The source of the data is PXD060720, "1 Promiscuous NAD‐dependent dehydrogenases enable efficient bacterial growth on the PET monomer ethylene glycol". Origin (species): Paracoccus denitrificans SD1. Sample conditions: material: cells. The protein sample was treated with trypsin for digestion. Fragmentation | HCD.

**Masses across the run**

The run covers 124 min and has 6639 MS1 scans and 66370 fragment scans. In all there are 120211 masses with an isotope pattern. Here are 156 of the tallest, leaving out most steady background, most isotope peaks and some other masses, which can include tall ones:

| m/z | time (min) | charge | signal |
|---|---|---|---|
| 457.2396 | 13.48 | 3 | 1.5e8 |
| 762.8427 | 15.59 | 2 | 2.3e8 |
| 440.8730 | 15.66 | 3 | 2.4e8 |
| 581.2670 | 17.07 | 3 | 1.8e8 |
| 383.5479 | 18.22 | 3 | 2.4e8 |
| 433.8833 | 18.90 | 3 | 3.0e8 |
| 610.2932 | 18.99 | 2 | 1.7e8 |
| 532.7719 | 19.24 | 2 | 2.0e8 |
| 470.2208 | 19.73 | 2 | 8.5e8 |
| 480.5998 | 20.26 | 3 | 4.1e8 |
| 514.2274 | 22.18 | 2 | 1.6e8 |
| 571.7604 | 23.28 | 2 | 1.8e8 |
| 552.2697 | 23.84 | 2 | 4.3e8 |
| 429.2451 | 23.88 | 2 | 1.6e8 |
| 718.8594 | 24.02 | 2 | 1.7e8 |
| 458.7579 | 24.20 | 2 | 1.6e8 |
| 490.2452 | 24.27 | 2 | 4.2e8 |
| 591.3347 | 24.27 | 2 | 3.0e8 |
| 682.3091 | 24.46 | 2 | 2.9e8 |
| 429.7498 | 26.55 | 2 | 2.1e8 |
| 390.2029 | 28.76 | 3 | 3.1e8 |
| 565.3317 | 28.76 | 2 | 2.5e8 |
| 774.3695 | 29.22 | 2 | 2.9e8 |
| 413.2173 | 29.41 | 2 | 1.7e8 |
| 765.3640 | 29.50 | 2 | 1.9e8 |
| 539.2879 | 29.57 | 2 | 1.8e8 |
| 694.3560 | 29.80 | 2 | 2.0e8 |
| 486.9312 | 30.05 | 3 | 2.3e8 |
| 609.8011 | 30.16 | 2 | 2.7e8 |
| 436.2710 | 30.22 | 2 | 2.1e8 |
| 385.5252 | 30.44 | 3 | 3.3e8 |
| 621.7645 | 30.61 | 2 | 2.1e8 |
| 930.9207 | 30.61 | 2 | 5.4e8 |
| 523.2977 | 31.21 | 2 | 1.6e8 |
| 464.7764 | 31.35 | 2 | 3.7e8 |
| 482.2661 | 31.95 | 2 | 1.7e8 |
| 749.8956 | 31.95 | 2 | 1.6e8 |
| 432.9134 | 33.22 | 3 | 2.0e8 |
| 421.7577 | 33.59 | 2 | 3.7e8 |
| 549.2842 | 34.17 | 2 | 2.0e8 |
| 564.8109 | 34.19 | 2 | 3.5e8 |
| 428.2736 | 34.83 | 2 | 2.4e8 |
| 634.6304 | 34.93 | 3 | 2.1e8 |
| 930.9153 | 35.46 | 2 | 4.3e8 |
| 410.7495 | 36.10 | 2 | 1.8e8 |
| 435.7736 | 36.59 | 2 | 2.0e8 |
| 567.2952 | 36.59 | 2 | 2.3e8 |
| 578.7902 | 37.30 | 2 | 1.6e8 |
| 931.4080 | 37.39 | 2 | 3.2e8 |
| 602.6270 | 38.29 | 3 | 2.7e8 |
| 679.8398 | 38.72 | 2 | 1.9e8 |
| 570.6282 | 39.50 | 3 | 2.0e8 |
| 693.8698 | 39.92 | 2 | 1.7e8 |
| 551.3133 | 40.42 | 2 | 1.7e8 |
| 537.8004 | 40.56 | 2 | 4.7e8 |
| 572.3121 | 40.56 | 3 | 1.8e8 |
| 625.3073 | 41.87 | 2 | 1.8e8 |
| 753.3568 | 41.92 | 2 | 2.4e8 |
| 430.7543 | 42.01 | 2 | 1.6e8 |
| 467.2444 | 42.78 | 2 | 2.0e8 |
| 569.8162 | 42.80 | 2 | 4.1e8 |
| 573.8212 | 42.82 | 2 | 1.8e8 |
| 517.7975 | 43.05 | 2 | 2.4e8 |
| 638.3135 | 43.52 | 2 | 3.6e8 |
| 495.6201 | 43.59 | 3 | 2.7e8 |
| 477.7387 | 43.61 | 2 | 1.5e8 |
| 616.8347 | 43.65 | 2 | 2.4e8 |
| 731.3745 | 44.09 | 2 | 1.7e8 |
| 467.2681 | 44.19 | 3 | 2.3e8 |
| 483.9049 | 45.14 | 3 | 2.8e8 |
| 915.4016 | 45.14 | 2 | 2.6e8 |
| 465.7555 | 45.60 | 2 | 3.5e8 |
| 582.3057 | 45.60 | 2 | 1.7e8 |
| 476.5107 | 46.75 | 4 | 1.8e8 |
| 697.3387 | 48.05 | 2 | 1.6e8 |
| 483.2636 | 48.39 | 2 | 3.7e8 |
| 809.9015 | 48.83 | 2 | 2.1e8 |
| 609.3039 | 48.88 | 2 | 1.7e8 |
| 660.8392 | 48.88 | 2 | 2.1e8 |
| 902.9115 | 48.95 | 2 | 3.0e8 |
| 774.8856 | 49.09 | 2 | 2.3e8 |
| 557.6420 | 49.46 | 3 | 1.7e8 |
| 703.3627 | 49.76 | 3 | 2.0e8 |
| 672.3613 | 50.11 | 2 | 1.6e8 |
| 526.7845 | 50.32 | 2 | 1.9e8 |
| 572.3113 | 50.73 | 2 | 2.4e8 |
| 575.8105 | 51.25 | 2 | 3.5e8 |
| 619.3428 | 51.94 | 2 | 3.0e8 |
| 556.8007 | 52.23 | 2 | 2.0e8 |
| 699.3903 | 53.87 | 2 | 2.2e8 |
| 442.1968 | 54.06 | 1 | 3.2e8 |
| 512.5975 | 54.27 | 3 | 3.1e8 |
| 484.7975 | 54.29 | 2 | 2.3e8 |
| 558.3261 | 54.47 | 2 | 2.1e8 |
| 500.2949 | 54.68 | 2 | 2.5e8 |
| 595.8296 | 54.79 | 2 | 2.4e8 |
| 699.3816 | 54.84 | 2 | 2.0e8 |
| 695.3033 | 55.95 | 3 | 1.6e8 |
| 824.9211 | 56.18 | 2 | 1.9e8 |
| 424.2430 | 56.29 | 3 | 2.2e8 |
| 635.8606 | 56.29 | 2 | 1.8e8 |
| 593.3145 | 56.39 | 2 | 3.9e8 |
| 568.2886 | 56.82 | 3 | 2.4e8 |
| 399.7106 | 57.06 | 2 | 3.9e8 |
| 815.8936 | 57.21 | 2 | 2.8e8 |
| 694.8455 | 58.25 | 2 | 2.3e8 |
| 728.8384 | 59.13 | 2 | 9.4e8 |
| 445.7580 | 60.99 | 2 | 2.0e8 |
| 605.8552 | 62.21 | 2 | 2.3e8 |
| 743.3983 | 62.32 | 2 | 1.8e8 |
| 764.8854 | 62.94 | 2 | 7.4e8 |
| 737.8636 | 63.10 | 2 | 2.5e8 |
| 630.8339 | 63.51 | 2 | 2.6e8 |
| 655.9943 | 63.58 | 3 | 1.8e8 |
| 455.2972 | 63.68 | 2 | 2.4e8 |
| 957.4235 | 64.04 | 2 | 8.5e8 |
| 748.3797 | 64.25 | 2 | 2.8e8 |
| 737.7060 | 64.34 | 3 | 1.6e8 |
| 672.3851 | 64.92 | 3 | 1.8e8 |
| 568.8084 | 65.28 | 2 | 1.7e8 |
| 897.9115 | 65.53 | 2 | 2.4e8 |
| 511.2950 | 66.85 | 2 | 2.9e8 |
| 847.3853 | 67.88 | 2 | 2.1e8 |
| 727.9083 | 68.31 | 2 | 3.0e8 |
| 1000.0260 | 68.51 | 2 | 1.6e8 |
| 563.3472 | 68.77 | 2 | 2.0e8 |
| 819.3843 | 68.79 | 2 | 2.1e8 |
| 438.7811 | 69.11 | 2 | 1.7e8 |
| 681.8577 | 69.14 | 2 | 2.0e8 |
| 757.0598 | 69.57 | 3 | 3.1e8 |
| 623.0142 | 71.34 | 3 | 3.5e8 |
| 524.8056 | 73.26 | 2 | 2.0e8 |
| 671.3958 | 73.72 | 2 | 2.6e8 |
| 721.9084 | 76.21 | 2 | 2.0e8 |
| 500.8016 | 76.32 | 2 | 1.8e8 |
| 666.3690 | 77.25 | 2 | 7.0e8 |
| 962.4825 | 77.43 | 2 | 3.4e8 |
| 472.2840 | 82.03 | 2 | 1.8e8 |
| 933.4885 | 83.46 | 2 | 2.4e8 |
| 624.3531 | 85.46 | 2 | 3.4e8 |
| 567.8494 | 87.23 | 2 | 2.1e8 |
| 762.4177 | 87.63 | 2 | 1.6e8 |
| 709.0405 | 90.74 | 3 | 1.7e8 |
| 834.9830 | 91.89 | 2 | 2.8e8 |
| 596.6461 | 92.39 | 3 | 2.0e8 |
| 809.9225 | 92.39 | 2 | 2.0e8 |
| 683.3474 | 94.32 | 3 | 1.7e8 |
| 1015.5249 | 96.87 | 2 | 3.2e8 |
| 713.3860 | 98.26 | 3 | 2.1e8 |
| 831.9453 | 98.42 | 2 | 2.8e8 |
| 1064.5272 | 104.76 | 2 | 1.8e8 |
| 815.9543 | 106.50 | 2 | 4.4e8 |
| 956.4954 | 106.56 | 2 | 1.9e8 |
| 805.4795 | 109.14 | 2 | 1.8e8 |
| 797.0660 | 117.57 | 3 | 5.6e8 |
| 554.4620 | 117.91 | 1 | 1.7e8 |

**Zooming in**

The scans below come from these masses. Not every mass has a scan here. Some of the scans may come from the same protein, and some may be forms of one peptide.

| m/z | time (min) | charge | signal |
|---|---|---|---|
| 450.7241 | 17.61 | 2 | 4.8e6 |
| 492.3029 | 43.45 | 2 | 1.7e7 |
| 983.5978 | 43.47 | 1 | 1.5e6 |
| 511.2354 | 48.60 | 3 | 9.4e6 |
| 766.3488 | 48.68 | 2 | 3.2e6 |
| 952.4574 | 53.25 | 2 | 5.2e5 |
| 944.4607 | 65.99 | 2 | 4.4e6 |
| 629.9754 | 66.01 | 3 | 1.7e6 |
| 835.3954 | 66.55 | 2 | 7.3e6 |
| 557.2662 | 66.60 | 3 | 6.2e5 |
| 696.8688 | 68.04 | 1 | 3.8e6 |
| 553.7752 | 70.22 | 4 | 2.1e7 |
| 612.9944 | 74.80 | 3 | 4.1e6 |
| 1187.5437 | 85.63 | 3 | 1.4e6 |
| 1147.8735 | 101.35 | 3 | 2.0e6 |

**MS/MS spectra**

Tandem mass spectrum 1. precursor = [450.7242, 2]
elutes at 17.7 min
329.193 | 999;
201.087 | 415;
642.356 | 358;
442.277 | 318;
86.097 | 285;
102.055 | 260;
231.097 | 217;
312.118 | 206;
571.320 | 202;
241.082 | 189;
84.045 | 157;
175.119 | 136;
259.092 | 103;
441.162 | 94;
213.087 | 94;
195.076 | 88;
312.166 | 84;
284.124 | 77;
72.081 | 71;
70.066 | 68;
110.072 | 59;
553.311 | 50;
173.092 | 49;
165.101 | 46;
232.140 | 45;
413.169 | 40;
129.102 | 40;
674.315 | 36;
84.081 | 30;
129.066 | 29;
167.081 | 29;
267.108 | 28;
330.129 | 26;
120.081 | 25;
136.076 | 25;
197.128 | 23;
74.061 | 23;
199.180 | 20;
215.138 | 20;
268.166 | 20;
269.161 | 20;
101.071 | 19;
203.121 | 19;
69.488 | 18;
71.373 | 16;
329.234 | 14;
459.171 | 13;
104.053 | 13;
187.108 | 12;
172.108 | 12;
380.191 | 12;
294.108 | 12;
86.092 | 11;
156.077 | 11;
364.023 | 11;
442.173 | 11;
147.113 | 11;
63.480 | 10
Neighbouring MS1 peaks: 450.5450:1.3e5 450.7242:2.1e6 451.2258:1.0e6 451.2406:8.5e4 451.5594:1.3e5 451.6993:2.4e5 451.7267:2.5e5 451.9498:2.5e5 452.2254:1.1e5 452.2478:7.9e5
Match: EEAEIPGR, 0.99
Peak assignments:
329.193 | 999 "y3";
201.087 | 415 "EA internal";
642.356 | 358 "y6";
442.277 | 318 "y4";
86.097 | 285 "L/I immonium";
102.055 | 260 "a1";
231.097 | 217 "a2";
312.118 | 206 "b3-H2O";
571.320 | 202 "y5";
241.082 | 189 "b2-H2O";
84.045 | 157 "E-H2O immonium";
175.119 | 136 "y1";
259.092 | 103 "b2";
441.162 | 94 "b4-H2O";
213.087 | 94 "?";
195.076 | 88 "?";
312.166 | 84 "y3-NH3";
284.124 | 77 "?";
72.081 | 71 "?";
70.066 | 68 "P immonium";
110.072 | 59 "?";
553.311 | 50 "y5-H2O";
173.092 | 49 "EA-CO internal";
165.101 | 46 "?";
232.140 | 45 "y2";
413.169 | 40 "?";
129.102 | 40 "?";
674.315 | 36 "?";
84.081 | 30 "?";
129.066 | 29 "?";
167.081 | 29 "?";
267.108 | 28 "?";
330.129 | 26 "b3";
120.081 | 25 "?";
136.076 | 25 "?";
197.128 | 23 "?";
74.061 | 23 "?";
199.180 | 20 "?";
215.138 | 20 "?";
268.166 | 20 "IPG internal";
269.161 | 20 "?";
101.071 | 19 "?";
203.121 | 19 "?";
69.488 | 18 "?";
71.373 | 16 "?";
329.234 | 14 "?";
459.171 | 13 "b4";
104.053 | 13 "?";
187.108 | 12 "?";
172.108 | 12 "?";
380.191 | 12 "?";
294.108 | 12 "?";
86.092 | 11 "?";
156.077 | 11 "?";
364.023 | 11 "?";
442.173 | 11 "?";
147.113 | 11 "?";
63.480 | 10 "?"

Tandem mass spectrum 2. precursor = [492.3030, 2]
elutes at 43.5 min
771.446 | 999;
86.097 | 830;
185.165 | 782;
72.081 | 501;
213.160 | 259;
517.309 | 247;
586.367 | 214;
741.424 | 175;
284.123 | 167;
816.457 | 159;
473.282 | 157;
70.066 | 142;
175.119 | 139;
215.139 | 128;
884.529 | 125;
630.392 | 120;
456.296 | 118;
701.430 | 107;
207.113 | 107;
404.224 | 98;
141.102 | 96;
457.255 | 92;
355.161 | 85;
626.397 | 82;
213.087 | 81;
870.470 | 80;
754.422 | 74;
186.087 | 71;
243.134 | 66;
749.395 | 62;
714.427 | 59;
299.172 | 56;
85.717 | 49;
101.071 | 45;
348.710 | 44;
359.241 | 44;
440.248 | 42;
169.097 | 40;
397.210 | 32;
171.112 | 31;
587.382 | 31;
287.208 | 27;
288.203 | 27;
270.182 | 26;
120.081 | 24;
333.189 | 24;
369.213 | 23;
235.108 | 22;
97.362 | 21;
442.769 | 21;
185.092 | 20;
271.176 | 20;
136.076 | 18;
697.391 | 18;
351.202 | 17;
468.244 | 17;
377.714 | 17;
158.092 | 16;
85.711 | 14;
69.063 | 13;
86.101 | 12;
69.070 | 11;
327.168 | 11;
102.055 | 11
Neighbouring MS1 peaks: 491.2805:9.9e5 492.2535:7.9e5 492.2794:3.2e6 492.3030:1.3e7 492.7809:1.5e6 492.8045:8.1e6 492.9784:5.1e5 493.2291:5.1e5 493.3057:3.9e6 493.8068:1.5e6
Match: VLGQINALR, 0.99
Peak assignments:
771.446 | 999 "y7";
86.097 | 830 "L/I immonium";
185.165 | 782 "a2";
72.081 | 501 "V immonium";
213.160 | 259 "b2";
517.309 | 247 "?";
586.367 | 214 "y5";
741.424 | 175 "?";
284.123 | 167 "?";
816.457 | 159 "?";
473.282 | 157 "y4";
70.066 | 142 "?";
175.119 | 139 "y1";
215.139 | 128 "?";
884.529 | 125 "y8";
630.392 | 120 "?";
456.296 | 118 "?";
701.430 | 107 "?";
207.113 | 107 "?";
404.224 | 98 "?";
141.102 | 96 "?";
457.255 | 92 "?";
355.161 | 85 "?";
626.397 | 82 "?";
213.087 | 81 "?";
870.470 | 80 "?";
754.422 | 74 "y7-NH3";
186.087 | 71 "GQ internal";
243.134 | 66 "?";
749.395 | 62 "?";
714.427 | 59 "y6";
299.172 | 56 "LGQ internal";
85.717 | 49 "?";
101.071 | 45 "Q immonium";
348.710 | 44 "?";
359.241 | 44 "y3";
440.248 | 42 "?";
169.097 | 40 "?";
397.210 | 32 "?";
171.112 | 31 "LG internal";
587.382 | 31 "?";
287.208 | 27 "?";
288.203 | 27 "y2";
270.182 | 26 "b3";
120.081 | 24 "?";
333.189 | 24 "?";
369.213 | 23 "?";
235.108 | 22 "?";
97.362 | 21 "?";
442.769 | 21 "y8^2";
185.092 | 20 "?";
271.176 | 20 "y2-NH3";
136.076 | 18 "?";
697.391 | 18 "?";
351.202 | 17 "?";
468.244 | 17 "?";
377.714 | 17 "y7-NH3^2";
158.092 | 16 "y1-NH3";
85.711 | 14 "?";
69.063 | 13 "?";
86.101 | 12 "?";
69.070 | 11 "?";
327.168 | 11 "?";
102.055 | 11 "?"

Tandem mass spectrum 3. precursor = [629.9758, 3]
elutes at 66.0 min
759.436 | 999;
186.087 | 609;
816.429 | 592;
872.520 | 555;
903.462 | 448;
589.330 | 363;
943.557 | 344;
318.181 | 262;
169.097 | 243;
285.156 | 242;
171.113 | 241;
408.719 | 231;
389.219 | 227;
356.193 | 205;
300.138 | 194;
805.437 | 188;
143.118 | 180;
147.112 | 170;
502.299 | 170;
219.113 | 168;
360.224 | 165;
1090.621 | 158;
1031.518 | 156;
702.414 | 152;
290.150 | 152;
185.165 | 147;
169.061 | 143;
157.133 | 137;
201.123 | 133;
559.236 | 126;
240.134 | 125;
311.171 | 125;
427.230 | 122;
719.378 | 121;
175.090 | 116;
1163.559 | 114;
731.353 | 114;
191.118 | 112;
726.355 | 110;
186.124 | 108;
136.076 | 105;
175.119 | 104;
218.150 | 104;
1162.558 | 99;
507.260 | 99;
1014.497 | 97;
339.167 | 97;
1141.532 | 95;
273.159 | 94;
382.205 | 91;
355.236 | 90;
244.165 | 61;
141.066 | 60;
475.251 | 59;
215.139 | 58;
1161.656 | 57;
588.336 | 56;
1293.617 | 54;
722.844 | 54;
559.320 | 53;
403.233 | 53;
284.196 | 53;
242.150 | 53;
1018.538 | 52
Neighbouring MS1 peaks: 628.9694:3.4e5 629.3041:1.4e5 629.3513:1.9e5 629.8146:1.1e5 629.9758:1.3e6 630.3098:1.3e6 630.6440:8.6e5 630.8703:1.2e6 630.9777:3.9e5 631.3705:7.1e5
Match: ANVAAPAMMQSPMLDAAAK, 0.99
Peak assignments:
759.436 | 999 "?";
186.087 | 609 "b2";
816.429 | 592 "y8";
872.520 | 555 "?";
903.462 | 448 "y9";
589.330 | 363 "?";
943.557 | 344 "?";
318.181 | 262 "?";
169.097 | 243 "?";
285.156 | 242 "b3";
171.113 | 241 "?";
408.719 | 231 "y8^2";
389.219 | 227 "?";
356.193 | 205 "b4";
300.138 | 194 "PAM internal";
805.437 | 188 "?";
143.118 | 180 "?";
147.112 | 170 "y1";
502.299 | 170 "?";
219.113 | 168 "?";
360.224 | 165 "y4";
1090.621 | 158 "?";
1031.518 | 156 "y10";
702.414 | 152 "?";
290.150 | 152 "?";
185.165 | 147 "?";
169.061 | 143 "b2-NH3";
157.133 | 137 "?";
201.123 | 133 "y2-NH3";
559.236 | 126 "PAMMQ internal";
240.134 | 125 "AAP internal";
311.171 | 125 "AAPA internal";
427.230 | 122 "b5";
719.378 | 121 "y7";
175.090 | 116 "?";
1163.559 | 114 "y11 13C";
731.353 | 114 "y14^2";
191.118 | 112 "?";
726.355 | 110 "b8";
186.124 | 108 "?";
136.076 | 105 "?";
175.119 | 104 "?";
218.150 | 104 "y2";
1162.558 | 99 "y11";
507.260 | 99 "b6-NH3";
1014.497 | 97 "y10-NH3";
339.167 | 97 "b4-NH3";
1141.532 | 95 "?";
273.159 | 94 "?";
382.205 | 91 "?";
355.236 | 90 "?";
244.165 | 61 "?";
141.066 | 60 "?";
475.251 | 59 "y5";
215.139 | 58 "?";
1161.656 | 57 "?";
588.336 | 56 "y6";
1293.617 | 54 "?";
722.844 | 54 "?";
559.320 | 53 "?";
403.233 | 53 "?";
284.196 | 53 "?";
242.150 | 53 "VAA internal";
1018.538 | 52 "?"
Likely also present: VAFALGLSGAQVK, 2+, precursor 630.87. Ions: 171.113 = b2; 318.181 = b3; 389.219 = b4; 502.299 = y5; 589.330 = y6; 702.414 = y7; 759.436 = b8; 872.520 = y9; 943.557 = y10; 1090.621 = y11; 1161.656 = y12

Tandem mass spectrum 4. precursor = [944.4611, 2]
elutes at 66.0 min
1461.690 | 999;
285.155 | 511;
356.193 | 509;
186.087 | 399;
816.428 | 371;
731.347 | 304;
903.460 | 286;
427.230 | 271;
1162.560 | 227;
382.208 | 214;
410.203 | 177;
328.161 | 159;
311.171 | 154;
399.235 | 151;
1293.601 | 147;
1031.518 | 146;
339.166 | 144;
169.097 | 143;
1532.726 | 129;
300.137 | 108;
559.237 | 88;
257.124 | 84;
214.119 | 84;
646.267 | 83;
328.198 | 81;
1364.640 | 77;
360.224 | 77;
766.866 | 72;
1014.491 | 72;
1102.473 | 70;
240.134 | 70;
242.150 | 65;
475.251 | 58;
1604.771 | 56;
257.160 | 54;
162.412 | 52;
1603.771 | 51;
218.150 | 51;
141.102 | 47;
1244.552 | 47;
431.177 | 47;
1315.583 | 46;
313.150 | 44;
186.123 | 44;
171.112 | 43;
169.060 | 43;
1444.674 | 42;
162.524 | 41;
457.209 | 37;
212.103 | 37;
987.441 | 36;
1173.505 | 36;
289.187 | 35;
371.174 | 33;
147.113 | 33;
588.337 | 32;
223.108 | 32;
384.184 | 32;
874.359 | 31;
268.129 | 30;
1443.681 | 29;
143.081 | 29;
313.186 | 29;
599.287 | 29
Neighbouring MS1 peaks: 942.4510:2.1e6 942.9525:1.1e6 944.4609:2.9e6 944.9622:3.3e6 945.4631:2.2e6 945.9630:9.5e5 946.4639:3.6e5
Same neutral mass as scan 3, in a different charge state and at about the same time. Recurring here: scan 3's y4, y5, y6, y8, y9, y10, y11 and y14^2.
Match: ANVAAPAMMQSPMLDAAAK, 0.98
Peak assignments:
1461.690 | 999 "y14";
285.155 | 511 "b3";
356.193 | 509 "b4";
186.087 | 399 "b2";
816.428 | 371 "y8";
731.347 | 304 "y14^2";
903.460 | 286 "y9";
427.230 | 271 "b5";
1162.560 | 227 "y11";
382.208 | 214 "?";
410.203 | 177 "b5-NH3";
328.161 | 159 "?";
311.171 | 154 "AAPA internal";
399.235 | 151 "a5";
1293.601 | 147 "y12";
1031.518 | 146 "y10";
339.166 | 144 "b4-NH3";
169.097 | 143 "AP internal";
1532.726 | 129 "y15";
300.137 | 108 "PAM internal";
559.237 | 88 "PAMMQ internal";
257.124 | 84 "?";
214.119 | 84 "NV internal";
646.267 | 83 "PAMMQS internal";
328.198 | 81 "a4";
1364.640 | 77 "y13";
360.224 | 77 "y4";
766.866 | 72 "y15^2";
1014.491 | 72 "y10-NH3";
1102.473 | 70 "?";
240.134 | 70 "AAP internal";
242.150 | 65 "VAA internal";
475.251 | 58 "y5";
1604.771 | 56 "y16 13C";
257.160 | 54 "a3";
162.412 | 52 "?";
1603.771 | 51 "y16";
218.150 | 51 "y2";
141.102 | 47 "AP-CO internal";
1244.552 | 47 "?";
431.177 | 47 "PAMM internal";
1315.583 | 46 "?";
313.150 | 44 "QSP internal";
186.123 | 44 "NV-CO internal";
171.112 | 43 "VA internal";
169.060 | 43 "b2-NH3";
1444.674 | 42 "y14-NH3";
162.524 | 41 "?";
457.209 | 37 "PMLD internal";
212.103 | 37 "?";
987.441 | 36 "?";
1173.505 | 36 "?";
289.187 | 35 "y3";
371.174 | 33 "APAM internal";
147.113 | 33 "y1";
588.337 | 32 "y6";
223.108 | 32 "?";
384.184 | 32 "?";
874.359 | 31 "?";
268.129 | 30 "b3-NH3";
1443.681 | 29 "y14-H2O";
143.081 | 29 "AA internal";
313.186 | 29 "?";
599.287 | 29 "PMLDAA internal"

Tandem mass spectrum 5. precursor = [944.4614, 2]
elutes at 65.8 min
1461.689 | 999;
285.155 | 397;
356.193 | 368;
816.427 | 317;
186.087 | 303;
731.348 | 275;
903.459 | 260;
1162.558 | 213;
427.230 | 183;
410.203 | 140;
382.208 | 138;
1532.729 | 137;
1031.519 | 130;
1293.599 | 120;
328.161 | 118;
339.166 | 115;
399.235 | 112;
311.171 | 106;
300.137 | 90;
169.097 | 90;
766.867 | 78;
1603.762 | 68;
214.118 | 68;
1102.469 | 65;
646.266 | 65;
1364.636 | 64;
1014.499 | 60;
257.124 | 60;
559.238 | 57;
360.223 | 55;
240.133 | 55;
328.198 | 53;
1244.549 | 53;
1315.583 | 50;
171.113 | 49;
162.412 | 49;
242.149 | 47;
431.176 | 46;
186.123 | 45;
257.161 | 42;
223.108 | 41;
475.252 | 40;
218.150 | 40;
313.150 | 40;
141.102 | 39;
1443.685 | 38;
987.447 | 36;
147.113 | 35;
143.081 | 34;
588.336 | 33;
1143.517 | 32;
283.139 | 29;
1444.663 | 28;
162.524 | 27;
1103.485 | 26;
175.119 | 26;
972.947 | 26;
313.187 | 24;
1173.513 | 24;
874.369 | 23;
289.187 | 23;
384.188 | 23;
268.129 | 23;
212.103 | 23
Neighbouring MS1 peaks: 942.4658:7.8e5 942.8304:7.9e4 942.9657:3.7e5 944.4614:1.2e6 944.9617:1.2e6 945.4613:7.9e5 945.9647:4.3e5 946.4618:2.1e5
The same precursor as scan 4 and at about the same time. Shared peaks include scan 4's y11, y12, y13, y14, y14^2, y15, y15^2 and y16.
Match: ANVAAPAMMQSPMLDAAAK, 0.98
Peak assignments:
1461.689 | 999 "y14";
285.155 | 397 "b3";
356.193 | 368 "b4";
816.427 | 317 "y8";
186.087 | 303 "b2";
731.348 | 275 "y14^2";
903.459 | 260 "y9";
1162.558 | 213 "y11";
427.230 | 183 "b5";
410.203 | 140 "b5-NH3";
382.208 | 138 "?";
1532.729 | 137 "y15";
1031.519 | 130 "y10";
1293.599 | 120 "y12";
328.161 | 118 "?";
339.166 | 115 "b4-NH3";
399.235 | 112 "a5";
311.171 | 106 "AAPA internal";
300.137 | 90 "PAM internal";
169.097 | 90 "AP internal";
766.867 | 78 "y15^2";
1603.762 | 68 "y16";
214.118 | 68 "NV internal";
1102.469 | 65 "?";
646.266 | 65 "PAMMQS internal";
1364.636 | 64 "y13";
1014.499 | 60 "y10-NH3";
257.124 | 60 "?";
559.238 | 57 "PAMMQ internal";
360.223 | 55 "y4";
240.133 | 55 "AAP internal";
328.198 | 53 "a4";
1244.549 | 53 "?";
1315.583 | 50 "?";
171.113 | 49 "VA internal";
162.412 | 49 "?";
242.149 | 47 "VAA internal";
431.176 | 46 "PAMM internal";
186.123 | 45 "NV-CO internal";
257.161 | 42 "a3";
223.108 | 41 "?";
475.252 | 40 "y5";
218.150 | 40 "y2";
313.150 | 40 "QSP internal";
141.102 | 39 "AP-CO internal";
1443.685 | 38 "y14-H2O";
987.447 | 36 "?";
147.113 | 35 "y1";
143.081 | 34 "AA internal";
588.336 | 33 "y6";
1143.517 | 32 "?";
283.139 | 29 "?";
1444.663 | 28 "y14-NH3";
162.524 | 27 "?";
1103.485 | 26 "?";
175.119 | 26 "?";
972.947 | 26 "?";
313.187 | 24 "?";
1173.513 | 24 "?";
874.369 | 23 "?";
289.187 | 23 "y3";
384.188 | 23 "?";
268.129 | 23 "b3-NH3";
212.103 | 23 "?"

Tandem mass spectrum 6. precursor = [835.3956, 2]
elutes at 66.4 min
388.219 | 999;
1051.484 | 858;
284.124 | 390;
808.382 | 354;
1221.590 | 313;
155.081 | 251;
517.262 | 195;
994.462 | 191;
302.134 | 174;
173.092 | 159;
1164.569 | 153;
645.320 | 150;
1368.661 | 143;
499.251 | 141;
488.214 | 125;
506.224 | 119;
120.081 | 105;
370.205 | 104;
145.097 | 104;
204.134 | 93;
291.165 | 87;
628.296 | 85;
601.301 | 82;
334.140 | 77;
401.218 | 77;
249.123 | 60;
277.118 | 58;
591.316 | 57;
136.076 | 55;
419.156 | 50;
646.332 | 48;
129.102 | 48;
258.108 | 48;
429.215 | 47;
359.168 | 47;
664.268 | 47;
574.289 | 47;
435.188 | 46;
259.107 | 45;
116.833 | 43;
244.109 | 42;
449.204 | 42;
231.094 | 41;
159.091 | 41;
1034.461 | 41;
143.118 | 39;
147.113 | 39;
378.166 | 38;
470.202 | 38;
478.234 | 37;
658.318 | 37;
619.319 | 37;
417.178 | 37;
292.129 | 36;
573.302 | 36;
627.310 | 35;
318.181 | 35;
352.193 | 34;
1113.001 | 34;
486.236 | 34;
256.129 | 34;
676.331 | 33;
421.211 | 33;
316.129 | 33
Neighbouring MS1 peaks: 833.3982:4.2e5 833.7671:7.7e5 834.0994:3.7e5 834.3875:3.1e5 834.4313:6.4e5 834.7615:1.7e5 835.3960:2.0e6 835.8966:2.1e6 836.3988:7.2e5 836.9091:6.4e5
Match: ATEFGIGWYQEPSGK, 0.99
Peak assignments:
388.219 | 999 "y4";
1051.484 | 858 "y9";
284.124 | 390 "b3-H2O";
808.382 | 354 "y7";
1221.590 | 313 "y11";
155.081 | 251 "b2-H2O";
517.262 | 195 "y5";
994.462 | 191 "y8";
302.134 | 174 "b3";
173.092 | 159 "b2";
1164.569 | 153 "y10";
645.320 | 150 "y6";
1368.661 | 143 "y12";
499.251 | 141 "y5-H2O";
488.214 | 125 "b5-H2O";
506.224 | 119 "b5";
120.081 | 105 "F immonium";
370.205 | 104 "y4-H2O";
145.097 | 104 "a2";
204.134 | 93 "y2";
291.165 | 87 "y3";
628.296 | 85 "y6-NH3";
601.301 | 82 "b6-H2O";
334.140 | 77 "EFG internal";
401.218 | 77 "?";
249.123 | 60 "EF-CO internal";
277.118 | 58 "EF internal";
591.316 | 57 "?";
136.076 | 55 "Y immonium";
419.156 | 50 "?";
646.332 | 48 "?";
129.102 | 48 "y1-H2O";
258.108 | 48 "QE internal";
429.215 | 47 "?";
359.168 | 47 "?";
664.268 | 47 "?";
574.289 | 47 "?";
435.188 | 46 "TEFG internal";
259.107 | 45 "EF-H2O internal";
116.833 | 43 "?";
244.109 | 42 "GW internal";
449.204 | 42 "b4";
231.094 | 41 "?";
159.091 | 41 "W immonium";
1034.461 | 41 "y9-NH3";
143.118 | 39 "?";
147.113 | 39 "y1";
378.166 | 38 "TEF internal";
470.202 | 38 "?";
478.234 | 37 "?";
658.318 | 37 "b7-H2O";
619.319 | 37 "?";
417.178 | 37 "?";
292.129 | 36 "YQ internal";
573.302 | 36 "?";
627.310 | 35 "y6-H2O";
318.181 | 35 "FGI internal";
352.193 | 34 "?";
1113.001 | 34 "?";
486.236 | 34 "?";
256.129 | 34 "?";
676.331 | 33 "b7";
421.211 | 33 "a4";
316.129 | 33 "EFG-H2O internal"

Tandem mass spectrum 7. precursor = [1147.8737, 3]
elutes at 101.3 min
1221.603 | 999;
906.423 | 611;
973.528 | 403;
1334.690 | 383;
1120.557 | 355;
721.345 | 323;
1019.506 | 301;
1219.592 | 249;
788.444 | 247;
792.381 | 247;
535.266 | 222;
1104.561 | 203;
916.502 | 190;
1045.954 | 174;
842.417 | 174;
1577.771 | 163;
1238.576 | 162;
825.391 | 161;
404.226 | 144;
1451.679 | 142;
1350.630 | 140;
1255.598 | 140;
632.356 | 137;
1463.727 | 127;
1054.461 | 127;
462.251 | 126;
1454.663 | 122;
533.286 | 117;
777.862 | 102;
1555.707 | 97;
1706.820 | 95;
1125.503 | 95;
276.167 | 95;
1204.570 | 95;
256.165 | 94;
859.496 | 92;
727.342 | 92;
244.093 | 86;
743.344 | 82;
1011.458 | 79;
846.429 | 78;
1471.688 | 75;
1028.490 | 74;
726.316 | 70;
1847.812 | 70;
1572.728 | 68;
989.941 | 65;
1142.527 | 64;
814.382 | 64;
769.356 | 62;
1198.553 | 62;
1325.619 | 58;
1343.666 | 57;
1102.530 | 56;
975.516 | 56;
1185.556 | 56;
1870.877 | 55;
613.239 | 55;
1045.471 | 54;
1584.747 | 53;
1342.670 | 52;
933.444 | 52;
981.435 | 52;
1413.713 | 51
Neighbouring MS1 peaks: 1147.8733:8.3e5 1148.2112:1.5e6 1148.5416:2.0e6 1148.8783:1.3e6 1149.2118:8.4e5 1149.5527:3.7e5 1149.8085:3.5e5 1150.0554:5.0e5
Match: QGYSGHLVGENISETYENEITTLNAWMQTR, 0.99
Peak assignments:
1221.603 | 999 "y10";
906.423 | 611 "y7";
973.528 | 403 "?";
1334.690 | 383 "y11";
1120.557 | 355 "y9";
721.345 | 323 "y5";
1019.506 | 301 "y8";
1219.592 | 249 "?";
788.444 | 247 "?";
792.381 | 247 "y6";
535.266 | 222 "y4";
1104.561 | 203 "?";
916.502 | 190 "?";
1045.954 | 174 "b19-NH3^2";
842.417 | 174 "b8";
1577.771 | 163 "y13";
1238.576 | 162 "b12-NH3";
825.391 | 161 "b8-NH3";
404.226 | 144 "y3";
1451.679 | 142 "?";
1350.630 | 140 "?";
1255.598 | 140 "b12";
632.356 | 137 "?";
1463.727 | 127 "y12";
1054.461 | 127 "b19^2";
462.251 | 126 "?";
1454.663 | 122 "b14-NH3";
533.286 | 117 "?";
777.862 | 102 "b15-H2O^2";
1555.707 | 97 "b15-NH3";
1706.820 | 95 "y14";
1125.503 | 95 "b11-NH3";
276.167 | 95 "y2";
1204.570 | 95 "y10-NH3";
256.165 | 94 "?";
859.496 | 92 "?";
727.342 | 92 "b14-H2O^2";
244.093 | 86 "EN internal";
743.344 | 82 "b7";
1011.458 | 79 "b10-NH3";
846.429 | 78 "?";
1471.688 | 75 "b14";
1028.490 | 74 "b10";
726.316 | 70 "b7-NH3";
1847.812 | 70 "b17-NH3";
1572.728 | 68 "b15";
989.941 | 65 "b18^2";
1142.527 | 64 "b11";
814.382 | 64 "?";
769.356 | 62 "?";
1198.553 | 62 "y20-H2O^2";
1325.619 | 58 "b24^2";
1343.666 | 57 "?";
1102.530 | 56 "?";
975.516 | 56 "?";
1185.556 | 56 "?";
1870.877 | 55 "?";
613.239 | 55 "b6-NH3";
1045.471 | 54 "b19-H2O^2";
1584.747 | 53 "?";
1342.670 | 52 "?";
933.444 | 52 "?";
981.435 | 52 "b18-NH3^2";
1413.713 | 51 "?"
Likely also present: GVVFDTGGISIKPAAGMEEMTMDMGGAGVVAGVMR, 3+, precursor 1147.88. Ions: 256.165 = b3; 462.251 = y4; 533.286 = y5; 632.356 = y6; 788.444 = y8; 846.429 = b9; 916.502 = y10; 973.528 = y11; 1104.561 = y12; 1219.592 = y13; 1350.630 = y14; 1451.679 = y15

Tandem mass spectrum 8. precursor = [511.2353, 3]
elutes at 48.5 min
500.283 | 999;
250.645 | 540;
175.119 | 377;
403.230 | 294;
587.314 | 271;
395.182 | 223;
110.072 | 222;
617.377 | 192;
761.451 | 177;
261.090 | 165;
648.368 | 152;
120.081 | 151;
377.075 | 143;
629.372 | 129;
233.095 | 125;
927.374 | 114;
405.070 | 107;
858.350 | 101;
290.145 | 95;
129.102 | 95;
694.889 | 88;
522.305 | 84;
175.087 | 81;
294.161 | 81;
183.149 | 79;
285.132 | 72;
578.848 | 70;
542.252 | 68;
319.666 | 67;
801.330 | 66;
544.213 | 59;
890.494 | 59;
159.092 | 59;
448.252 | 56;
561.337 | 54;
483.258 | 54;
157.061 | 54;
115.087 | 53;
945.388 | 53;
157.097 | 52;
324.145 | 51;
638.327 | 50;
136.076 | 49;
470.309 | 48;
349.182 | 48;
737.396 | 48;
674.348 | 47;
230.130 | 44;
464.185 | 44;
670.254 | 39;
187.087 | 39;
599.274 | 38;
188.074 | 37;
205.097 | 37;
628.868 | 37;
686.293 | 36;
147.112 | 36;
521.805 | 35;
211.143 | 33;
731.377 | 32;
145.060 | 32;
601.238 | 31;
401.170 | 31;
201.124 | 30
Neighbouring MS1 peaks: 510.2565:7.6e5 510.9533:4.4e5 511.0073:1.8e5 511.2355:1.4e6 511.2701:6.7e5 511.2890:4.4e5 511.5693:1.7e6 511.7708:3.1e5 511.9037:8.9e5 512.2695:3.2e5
Match: AWHFGSDGSSPLDR, 0.99
Peak assignments:
500.283 | 999 "y4";
250.645 | 540 "y4^2";
175.119 | 377 "y1";
403.230 | 294 "y3";
587.314 | 271 "y5";
395.182 | 223 "b3";
110.072 | 222 "H immonium";
617.377 | 192 "?";
761.451 | 177 "?";
261.090 | 165 "?";
648.368 | 152 "?";
120.081 | 151 "F immonium";
377.075 | 143 "?";
629.372 | 129 "?";
233.095 | 125 "?";
927.374 | 114 "b9-H2O";
405.070 | 107 "?";
858.350 | 101 "b8";
290.145 | 95 "y2";
129.102 | 95 "?";
694.889 | 88 "?";
522.305 | 84 "?";
175.087 | 81 "?";
294.161 | 81 "y5^2";
183.149 | 79 "PL-CO internal";
285.132 | 72 "HF internal";
578.848 | 70 "?";
542.252 | 68 "b4";
319.666 | 67 "?";
801.330 | 66 "b7";
544.213 | 59 "?";
890.494 | 59 "?";
159.092 | 59 "W immonium";
448.252 | 56 "?";
561.337 | 54 "?";
483.258 | 54 "y4-NH3";
157.061 | 54 "?";
115.087 | 53 "?";
945.388 | 53 "b9";
157.097 | 52 "?";
324.145 | 51 "WH internal";
638.327 | 50 "?";
136.076 | 49 "?";
470.309 | 48 "?";
349.182 | 48 "?";
737.396 | 48 "?";
674.348 | 47 "y6";
230.130 | 44 "a2";
464.185 | 44 "b9-H2O^2";
670.254 | 39 "?";
187.087 | 39 "?";
599.274 | 38 "b5";
188.074 | 37 "?";
205.097 | 37 "FG internal";
628.868 | 37 "?";
686.293 | 36 "?";
147.112 | 36 "?";
521.805 | 35 "?";
211.143 | 33 "PL internal";
731.377 | 32 "?";
145.060 | 32 "GS internal";
601.238 | 31 "?";
401.170 | 31 "b7^2";
201.124 | 30 "?"

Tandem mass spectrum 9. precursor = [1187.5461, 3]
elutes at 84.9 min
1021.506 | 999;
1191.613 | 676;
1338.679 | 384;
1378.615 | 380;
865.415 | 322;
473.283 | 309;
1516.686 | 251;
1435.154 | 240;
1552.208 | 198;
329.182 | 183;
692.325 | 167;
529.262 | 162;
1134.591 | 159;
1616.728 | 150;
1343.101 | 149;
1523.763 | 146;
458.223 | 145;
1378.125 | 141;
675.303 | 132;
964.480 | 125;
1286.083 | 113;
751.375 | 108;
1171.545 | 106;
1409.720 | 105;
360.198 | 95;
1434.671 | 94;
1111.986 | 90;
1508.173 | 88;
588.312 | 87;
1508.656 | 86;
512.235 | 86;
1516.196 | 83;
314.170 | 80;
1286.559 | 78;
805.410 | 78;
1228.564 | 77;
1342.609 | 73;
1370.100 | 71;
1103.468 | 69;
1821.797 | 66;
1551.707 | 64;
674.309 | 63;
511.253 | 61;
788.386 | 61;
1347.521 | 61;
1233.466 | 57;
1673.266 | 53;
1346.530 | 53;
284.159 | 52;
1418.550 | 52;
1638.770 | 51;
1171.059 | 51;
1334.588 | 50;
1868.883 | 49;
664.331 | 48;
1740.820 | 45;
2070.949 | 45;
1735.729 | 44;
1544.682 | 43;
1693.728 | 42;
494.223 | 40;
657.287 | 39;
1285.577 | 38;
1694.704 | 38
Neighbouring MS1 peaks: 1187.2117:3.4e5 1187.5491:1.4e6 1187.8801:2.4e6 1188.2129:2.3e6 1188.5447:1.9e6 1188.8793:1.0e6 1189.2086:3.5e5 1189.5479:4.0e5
Match: no peptide assigned

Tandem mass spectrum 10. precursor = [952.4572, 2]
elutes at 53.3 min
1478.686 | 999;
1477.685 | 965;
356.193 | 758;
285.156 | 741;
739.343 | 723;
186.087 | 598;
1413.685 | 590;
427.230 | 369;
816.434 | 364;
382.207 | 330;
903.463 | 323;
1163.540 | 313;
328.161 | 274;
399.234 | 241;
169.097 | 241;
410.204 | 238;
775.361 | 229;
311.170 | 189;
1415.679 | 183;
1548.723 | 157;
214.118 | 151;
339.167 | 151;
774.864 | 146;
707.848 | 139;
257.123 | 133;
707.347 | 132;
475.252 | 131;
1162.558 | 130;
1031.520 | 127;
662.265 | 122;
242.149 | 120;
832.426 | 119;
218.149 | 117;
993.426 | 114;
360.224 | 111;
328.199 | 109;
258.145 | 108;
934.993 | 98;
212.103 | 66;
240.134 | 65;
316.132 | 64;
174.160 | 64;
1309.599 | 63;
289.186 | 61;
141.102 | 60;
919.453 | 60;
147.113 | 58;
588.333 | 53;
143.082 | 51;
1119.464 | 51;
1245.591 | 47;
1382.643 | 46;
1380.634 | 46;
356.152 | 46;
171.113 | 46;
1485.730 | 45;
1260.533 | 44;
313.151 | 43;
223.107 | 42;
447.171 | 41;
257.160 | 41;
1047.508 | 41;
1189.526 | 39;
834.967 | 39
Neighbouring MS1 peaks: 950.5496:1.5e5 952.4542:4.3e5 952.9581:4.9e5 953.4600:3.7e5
Compared with scan 5, the neutral mass is about 15.99 Da heavier. Shared peaks include that scan's y3, y4, y5, y6, y8, y9, y10 and y11. Shifted by that mass, divided by the ion's charge: that scan's y12 to 1309.599, y13 to 1380.634, y14 to 1477.685, y14^2 to 739.343, y15 to 1548.723.
Match: ANVAAPAM[Oxidation]MQSPMLDAAAK, 0.95
Peak assignments:
1478.686 | 999 "y14 13C";
1477.685 | 965 "y14";
356.193 | 758 "b4";
285.156 | 741 "b3";
739.343 | 723 "y14^2";
186.087 | 598 "b2";
1413.685 | 590 "y14-CH4SO";
427.230 | 369 "b5";
816.434 | 364 "y8";
382.207 | 330 "?";
903.463 | 323 "y9";
1163.540 | 313 "?";
328.161 | 274 "?";
399.234 | 241 "a5";
169.097 | 241 "AP internal";
410.204 | 238 "b5-NH3";
775.361 | 229 "y15^2 13C";
311.170 | 189 "AAPA internal";
1415.679 | 183 "?";
1548.723 | 157 "y15";
214.118 | 151 "NV internal";
339.167 | 151 "b4-NH3";
774.864 | 146 "y15^2";
707.848 | 139 "y14-CH4SO^2 13C";
257.123 | 133 "?";
707.347 | 132 "y14-CH4SO^2";
475.252 | 131 "y5";
1162.558 | 130 "y11";
1031.520 | 127 "y10";
662.265 | 122 "PAM[Oxidation]MQS internal";
242.149 | 120 "VAA internal";
832.426 | 119 "?";
218.149 | 117 "y2";
993.426 | 114 "?";
360.224 | 111 "y4";
328.199 | 109 "a4";
258.145 | 108 "?";
934.993 | 98 "?";
212.103 | 66 "?";
240.134 | 65 "AAP internal";
316.132 | 64 "PAM[Oxidation] internal";
174.160 | 64 "?";
1309.599 | 63 "y12";
289.186 | 61 "y3";
141.102 | 60 "AP-CO internal";
919.453 | 60 "?";
147.113 | 58 "y1";
588.333 | 53 "y6";
143.082 | 51 "AA internal";
1119.464 | 51 "?";
1245.591 | 47 "y12-CH4SO";
1382.643 | 46 "?";
1380.634 | 46 "y13";
356.152 | 46 "?";
171.113 | 46 "VA internal";
1485.730 | 45 "?";
1260.533 | 44 "?";
313.151 | 43 "QSP internal";
223.107 | 42 "?";
447.171 | 41 "PAM[Oxidation]M internal";
257.160 | 41 "a3";
1047.508 | 41 "?";
1189.526 | 39 "?";
834.967 | 39 "?"

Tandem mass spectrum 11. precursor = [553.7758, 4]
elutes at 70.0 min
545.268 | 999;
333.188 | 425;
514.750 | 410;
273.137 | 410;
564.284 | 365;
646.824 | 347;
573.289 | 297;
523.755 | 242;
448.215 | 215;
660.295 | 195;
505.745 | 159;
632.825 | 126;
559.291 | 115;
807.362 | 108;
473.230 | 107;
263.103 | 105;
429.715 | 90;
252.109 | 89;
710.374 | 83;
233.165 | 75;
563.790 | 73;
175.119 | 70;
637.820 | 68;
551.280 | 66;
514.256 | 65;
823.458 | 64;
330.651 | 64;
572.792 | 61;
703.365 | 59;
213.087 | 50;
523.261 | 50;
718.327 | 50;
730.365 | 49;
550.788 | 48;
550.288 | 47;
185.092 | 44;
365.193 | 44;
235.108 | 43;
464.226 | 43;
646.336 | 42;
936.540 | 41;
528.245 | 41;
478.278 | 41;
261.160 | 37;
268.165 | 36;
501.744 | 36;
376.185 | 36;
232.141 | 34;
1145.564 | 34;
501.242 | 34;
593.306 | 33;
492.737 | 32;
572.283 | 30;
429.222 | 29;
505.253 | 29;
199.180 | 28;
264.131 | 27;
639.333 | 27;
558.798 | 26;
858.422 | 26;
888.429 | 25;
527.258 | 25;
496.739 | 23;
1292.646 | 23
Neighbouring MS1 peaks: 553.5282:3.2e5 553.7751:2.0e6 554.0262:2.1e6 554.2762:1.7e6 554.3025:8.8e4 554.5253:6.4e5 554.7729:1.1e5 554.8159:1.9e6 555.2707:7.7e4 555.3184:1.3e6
Match: no peptide assigned

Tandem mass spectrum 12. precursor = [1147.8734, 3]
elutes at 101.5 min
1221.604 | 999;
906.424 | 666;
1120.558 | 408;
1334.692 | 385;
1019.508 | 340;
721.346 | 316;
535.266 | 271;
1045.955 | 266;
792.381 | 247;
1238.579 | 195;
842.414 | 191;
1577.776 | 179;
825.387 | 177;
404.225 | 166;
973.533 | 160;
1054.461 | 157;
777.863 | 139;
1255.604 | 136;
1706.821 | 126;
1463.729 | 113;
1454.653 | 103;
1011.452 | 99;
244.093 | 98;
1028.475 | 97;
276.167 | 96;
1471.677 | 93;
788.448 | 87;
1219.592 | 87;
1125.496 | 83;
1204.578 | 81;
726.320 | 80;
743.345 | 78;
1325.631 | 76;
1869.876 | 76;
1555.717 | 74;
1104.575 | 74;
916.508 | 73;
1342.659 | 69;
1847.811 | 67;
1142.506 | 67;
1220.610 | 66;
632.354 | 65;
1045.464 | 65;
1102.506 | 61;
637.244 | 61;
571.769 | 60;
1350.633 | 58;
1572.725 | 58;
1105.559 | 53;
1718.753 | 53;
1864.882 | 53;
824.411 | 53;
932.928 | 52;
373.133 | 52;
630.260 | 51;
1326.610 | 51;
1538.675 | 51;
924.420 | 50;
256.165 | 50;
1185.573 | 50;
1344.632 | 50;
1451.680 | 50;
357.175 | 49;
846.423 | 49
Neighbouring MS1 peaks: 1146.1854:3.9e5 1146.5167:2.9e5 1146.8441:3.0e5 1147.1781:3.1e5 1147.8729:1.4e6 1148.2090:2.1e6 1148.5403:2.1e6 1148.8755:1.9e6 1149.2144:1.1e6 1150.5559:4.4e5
Same precursor as scan 7 and at about the same time. The peaks in common include scan 7's y7, y8, y9, y10, y11, y12, y13 and y14.
Match: QGYSGHLVGENISETYENEITTLNAWMQTR, 0.99
Peak assignments:
1221.604 | 999 "y10";
906.424 | 666 "y7";
1120.558 | 408 "y9";
1334.692 | 385 "y11";
1019.508 | 340 "y8";
721.346 | 316 "y5";
535.266 | 271 "y4";
1045.955 | 266 "b19-NH3^2";
792.381 | 247 "y6";
1238.579 | 195 "b12-NH3";
842.414 | 191 "b8";
1577.776 | 179 "y13";
825.387 | 177 "b8-NH3";
404.225 | 166 "y3";
973.533 | 160 "?";
1054.461 | 157 "b19^2";
777.863 | 139 "b15-H2O^2";
1255.604 | 136 "b12";
1706.821 | 126 "y14";
1463.729 | 113 "y12";
1454.653 | 103 "b14-NH3";
1011.452 | 99 "b10-NH3";
244.093 | 98 "EN internal";
1028.475 | 97 "b10";
276.167 | 96 "y2";
1471.677 | 93 "b14";
788.448 | 87 "?";
1219.592 | 87 "?";
1125.496 | 83 "b11-NH3";
1204.578 | 81 "y10-NH3";
726.320 | 80 "b7-NH3";
743.345 | 78 "b7";
1325.631 | 76 "?";
1869.876 | 76 "y15";
1555.717 | 74 "?";
1104.575 | 74 "?";
916.508 | 73 "?";
1342.659 | 69 "?";
1847.811 | 67 "b17-NH3";
1142.506 | 67 "?";
1220.610 | 66 "?";
632.354 | 65 "?";
1045.464 | 65 "b19-H2O^2";
1102.506 | 61 "?";
637.244 | 61 "?";
571.769 | 60 "b11^2";
1350.633 | 58 "?";
1572.725 | 58 "b15";
1105.559 | 53 "?";
1718.753 | 53 "b16-NH3";
1864.882 | 53 "?";
824.411 | 53 "b8-H2O";
932.928 | 52 "b17^2";
373.133 | 52 "ENE internal";
630.260 | 51 "b6";
1326.610 | 51 "?";
1538.675 | 51 "?";
924.420 | 50 "?";
256.165 | 50 "?";
1185.573 | 50 "?";
1344.632 | 50 "?";
1451.680 | 50 "?";
357.175 | 49 "ENI internal";
846.423 | 49 "?"
Likely also present: GVVFDTGGISIKPAAGMEEMTMDMGGAGVVAGVMR, 3+, precursor 1147.88. Ions: 256.165 = b3; 632.354 = y6; 788.448 = y8; 916.508 = y10; 1219.592 = y13; 1350.633 = y14; 1451.680 = y15

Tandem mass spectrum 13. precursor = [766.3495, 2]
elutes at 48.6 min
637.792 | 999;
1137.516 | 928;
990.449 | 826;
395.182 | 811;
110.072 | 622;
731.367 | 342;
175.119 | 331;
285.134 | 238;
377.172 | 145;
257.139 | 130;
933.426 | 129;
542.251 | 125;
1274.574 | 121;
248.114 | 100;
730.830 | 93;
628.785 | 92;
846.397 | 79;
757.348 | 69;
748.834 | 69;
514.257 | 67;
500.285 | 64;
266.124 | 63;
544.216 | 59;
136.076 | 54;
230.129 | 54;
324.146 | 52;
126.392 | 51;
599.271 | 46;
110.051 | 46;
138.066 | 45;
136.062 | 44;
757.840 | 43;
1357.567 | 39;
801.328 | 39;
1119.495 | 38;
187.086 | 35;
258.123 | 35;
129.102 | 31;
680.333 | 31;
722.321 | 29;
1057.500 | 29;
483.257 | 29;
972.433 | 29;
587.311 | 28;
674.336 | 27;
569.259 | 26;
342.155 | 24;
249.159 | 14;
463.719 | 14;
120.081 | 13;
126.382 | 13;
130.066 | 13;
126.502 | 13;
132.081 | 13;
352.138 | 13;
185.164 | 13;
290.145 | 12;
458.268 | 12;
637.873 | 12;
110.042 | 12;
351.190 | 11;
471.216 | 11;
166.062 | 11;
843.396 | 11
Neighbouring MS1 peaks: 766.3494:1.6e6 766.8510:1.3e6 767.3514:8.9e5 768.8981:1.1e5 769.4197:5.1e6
The same neutral mass as scan 8, at another charge and at about the same time. Recurring here: scan 8's b3, b4, b5, b7, y1, y2, y4 and y5.
Match: AWHFGSDGSSPLDR, 0.99
Peak assignments:
637.792 | 999 "y12^2";
1137.516 | 928 "y11";
990.449 | 826 "y10";
395.182 | 811 "b3";
110.072 | 622 "H immonium";
731.367 | 342 "y7";
175.119 | 331 "y1";
285.134 | 238 "HF internal";
377.172 | 145 "b3-H2O";
257.139 | 130 "HF-CO internal";
933.426 | 129 "y9";
542.251 | 125 "b4";
1274.574 | 121 "y12";
248.114 | 100 "?";
730.830 | 93 "y13^2";
628.785 | 92 "y12-H2O^2";
846.397 | 79 "y8";
757.348 | 69 "parent-H2O^2";
748.834 | 69 "?";
514.257 | 67 "a4";
500.285 | 64 "y4";
266.124 | 63 "?";
544.216 | 59 "?";
136.076 | 54 "?";
230.129 | 54 "a2";
324.146 | 52 "WH internal";
126.392 | 51 "?";
599.271 | 46 "b5";
110.051 | 46 "?";
138.066 | 45 "?";
136.062 | 44 "?";
757.840 | 43 "parent-NH3^2";
1357.567 | 39 "b13";
801.328 | 39 "b7";
1119.495 | 38 "y11-H2O";
187.086 | 35 "?";
258.123 | 35 "b2";
129.102 | 31 "?";
680.333 | 31 "?";
722.321 | 29 "y13-NH3^2";
1057.500 | 29 "?";
483.257 | 29 "y4-NH3";
972.433 | 29 "y10-H2O";
587.311 | 28 "y5";
674.336 | 27 "?";
569.259 | 26 "y11^2";
342.155 | 24 "HFG internal";
249.159 | 14 "?";
463.719 | 14 "?";
120.081 | 13 "F immonium";
126.382 | 13 "?";
130.066 | 13 "?";
126.502 | 13 "?";
132.081 | 13 "?";
352.138 | 13 "?";
185.164 | 13 "?";
290.145 | 12 "y2";
458.268 | 12 "?";
637.873 | 12 "?";
110.042 | 12 "?";
351.190 | 11 "?";
471.216 | 11 "WHF internal";
166.062 | 11 "?";
843.396 | 11 "?"

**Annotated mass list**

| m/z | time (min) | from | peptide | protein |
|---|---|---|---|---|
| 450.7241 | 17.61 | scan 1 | EEAEIPGR | Allergen V5/Tpx-1 family protein (A1B573) |
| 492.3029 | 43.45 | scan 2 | VLGQINALR | Allergen V5/Tpx-1 family protein (A1B573) |
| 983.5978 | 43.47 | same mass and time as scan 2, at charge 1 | VLGQINALR | Allergen V5/Tpx-1 family protein (A1B573) |
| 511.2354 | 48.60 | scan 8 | AWHFGSDGSSPLDR | Allergen V5/Tpx-1 family protein (A1B573) |
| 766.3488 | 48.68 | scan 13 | AWHFGSDGSSPLDR | Allergen V5/Tpx-1 family protein (A1B573) |
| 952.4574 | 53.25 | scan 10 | ANVAAPAM[Oxidation]MQSPMLDAAAK | Allergen V5/Tpx-1 family protein (A1B573) |
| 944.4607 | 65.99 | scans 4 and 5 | ANVAAPAMMQSPMLDAAAK | Allergen V5/Tpx-1 family protein (A1B573) |
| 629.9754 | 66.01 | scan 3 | ANVAAPAMMQSPMLDAAAK | Allergen V5/Tpx-1 family protein (A1B573) |
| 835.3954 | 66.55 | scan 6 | ATEFGIGWYQEPSGK | Allergen V5/Tpx-1 family protein (A1B573) |
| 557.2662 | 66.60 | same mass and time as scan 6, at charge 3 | ATEFGIGWYQEPSGK | Allergen V5/Tpx-1 family protein (A1B573) |
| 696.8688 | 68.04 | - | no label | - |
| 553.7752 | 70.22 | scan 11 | no label | - |
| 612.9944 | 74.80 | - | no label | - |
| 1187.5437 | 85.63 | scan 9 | no label | - |
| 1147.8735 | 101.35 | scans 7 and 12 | QGYSGHLVGENISETYENEITTLNAWMQTR | Allergen V5/Tpx-1 family protein (A1B573) |

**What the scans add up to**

- Scans 1, 2, 3, 4, 5, 6, 7, 8, 10, 12 and 13: 6 peptides of Allergen V5/Tpx-1 family protein (Pden_2580, A1B573). These scans cover residues 54-89, 101-114, 118-147 and 158-172 of its 199 residues.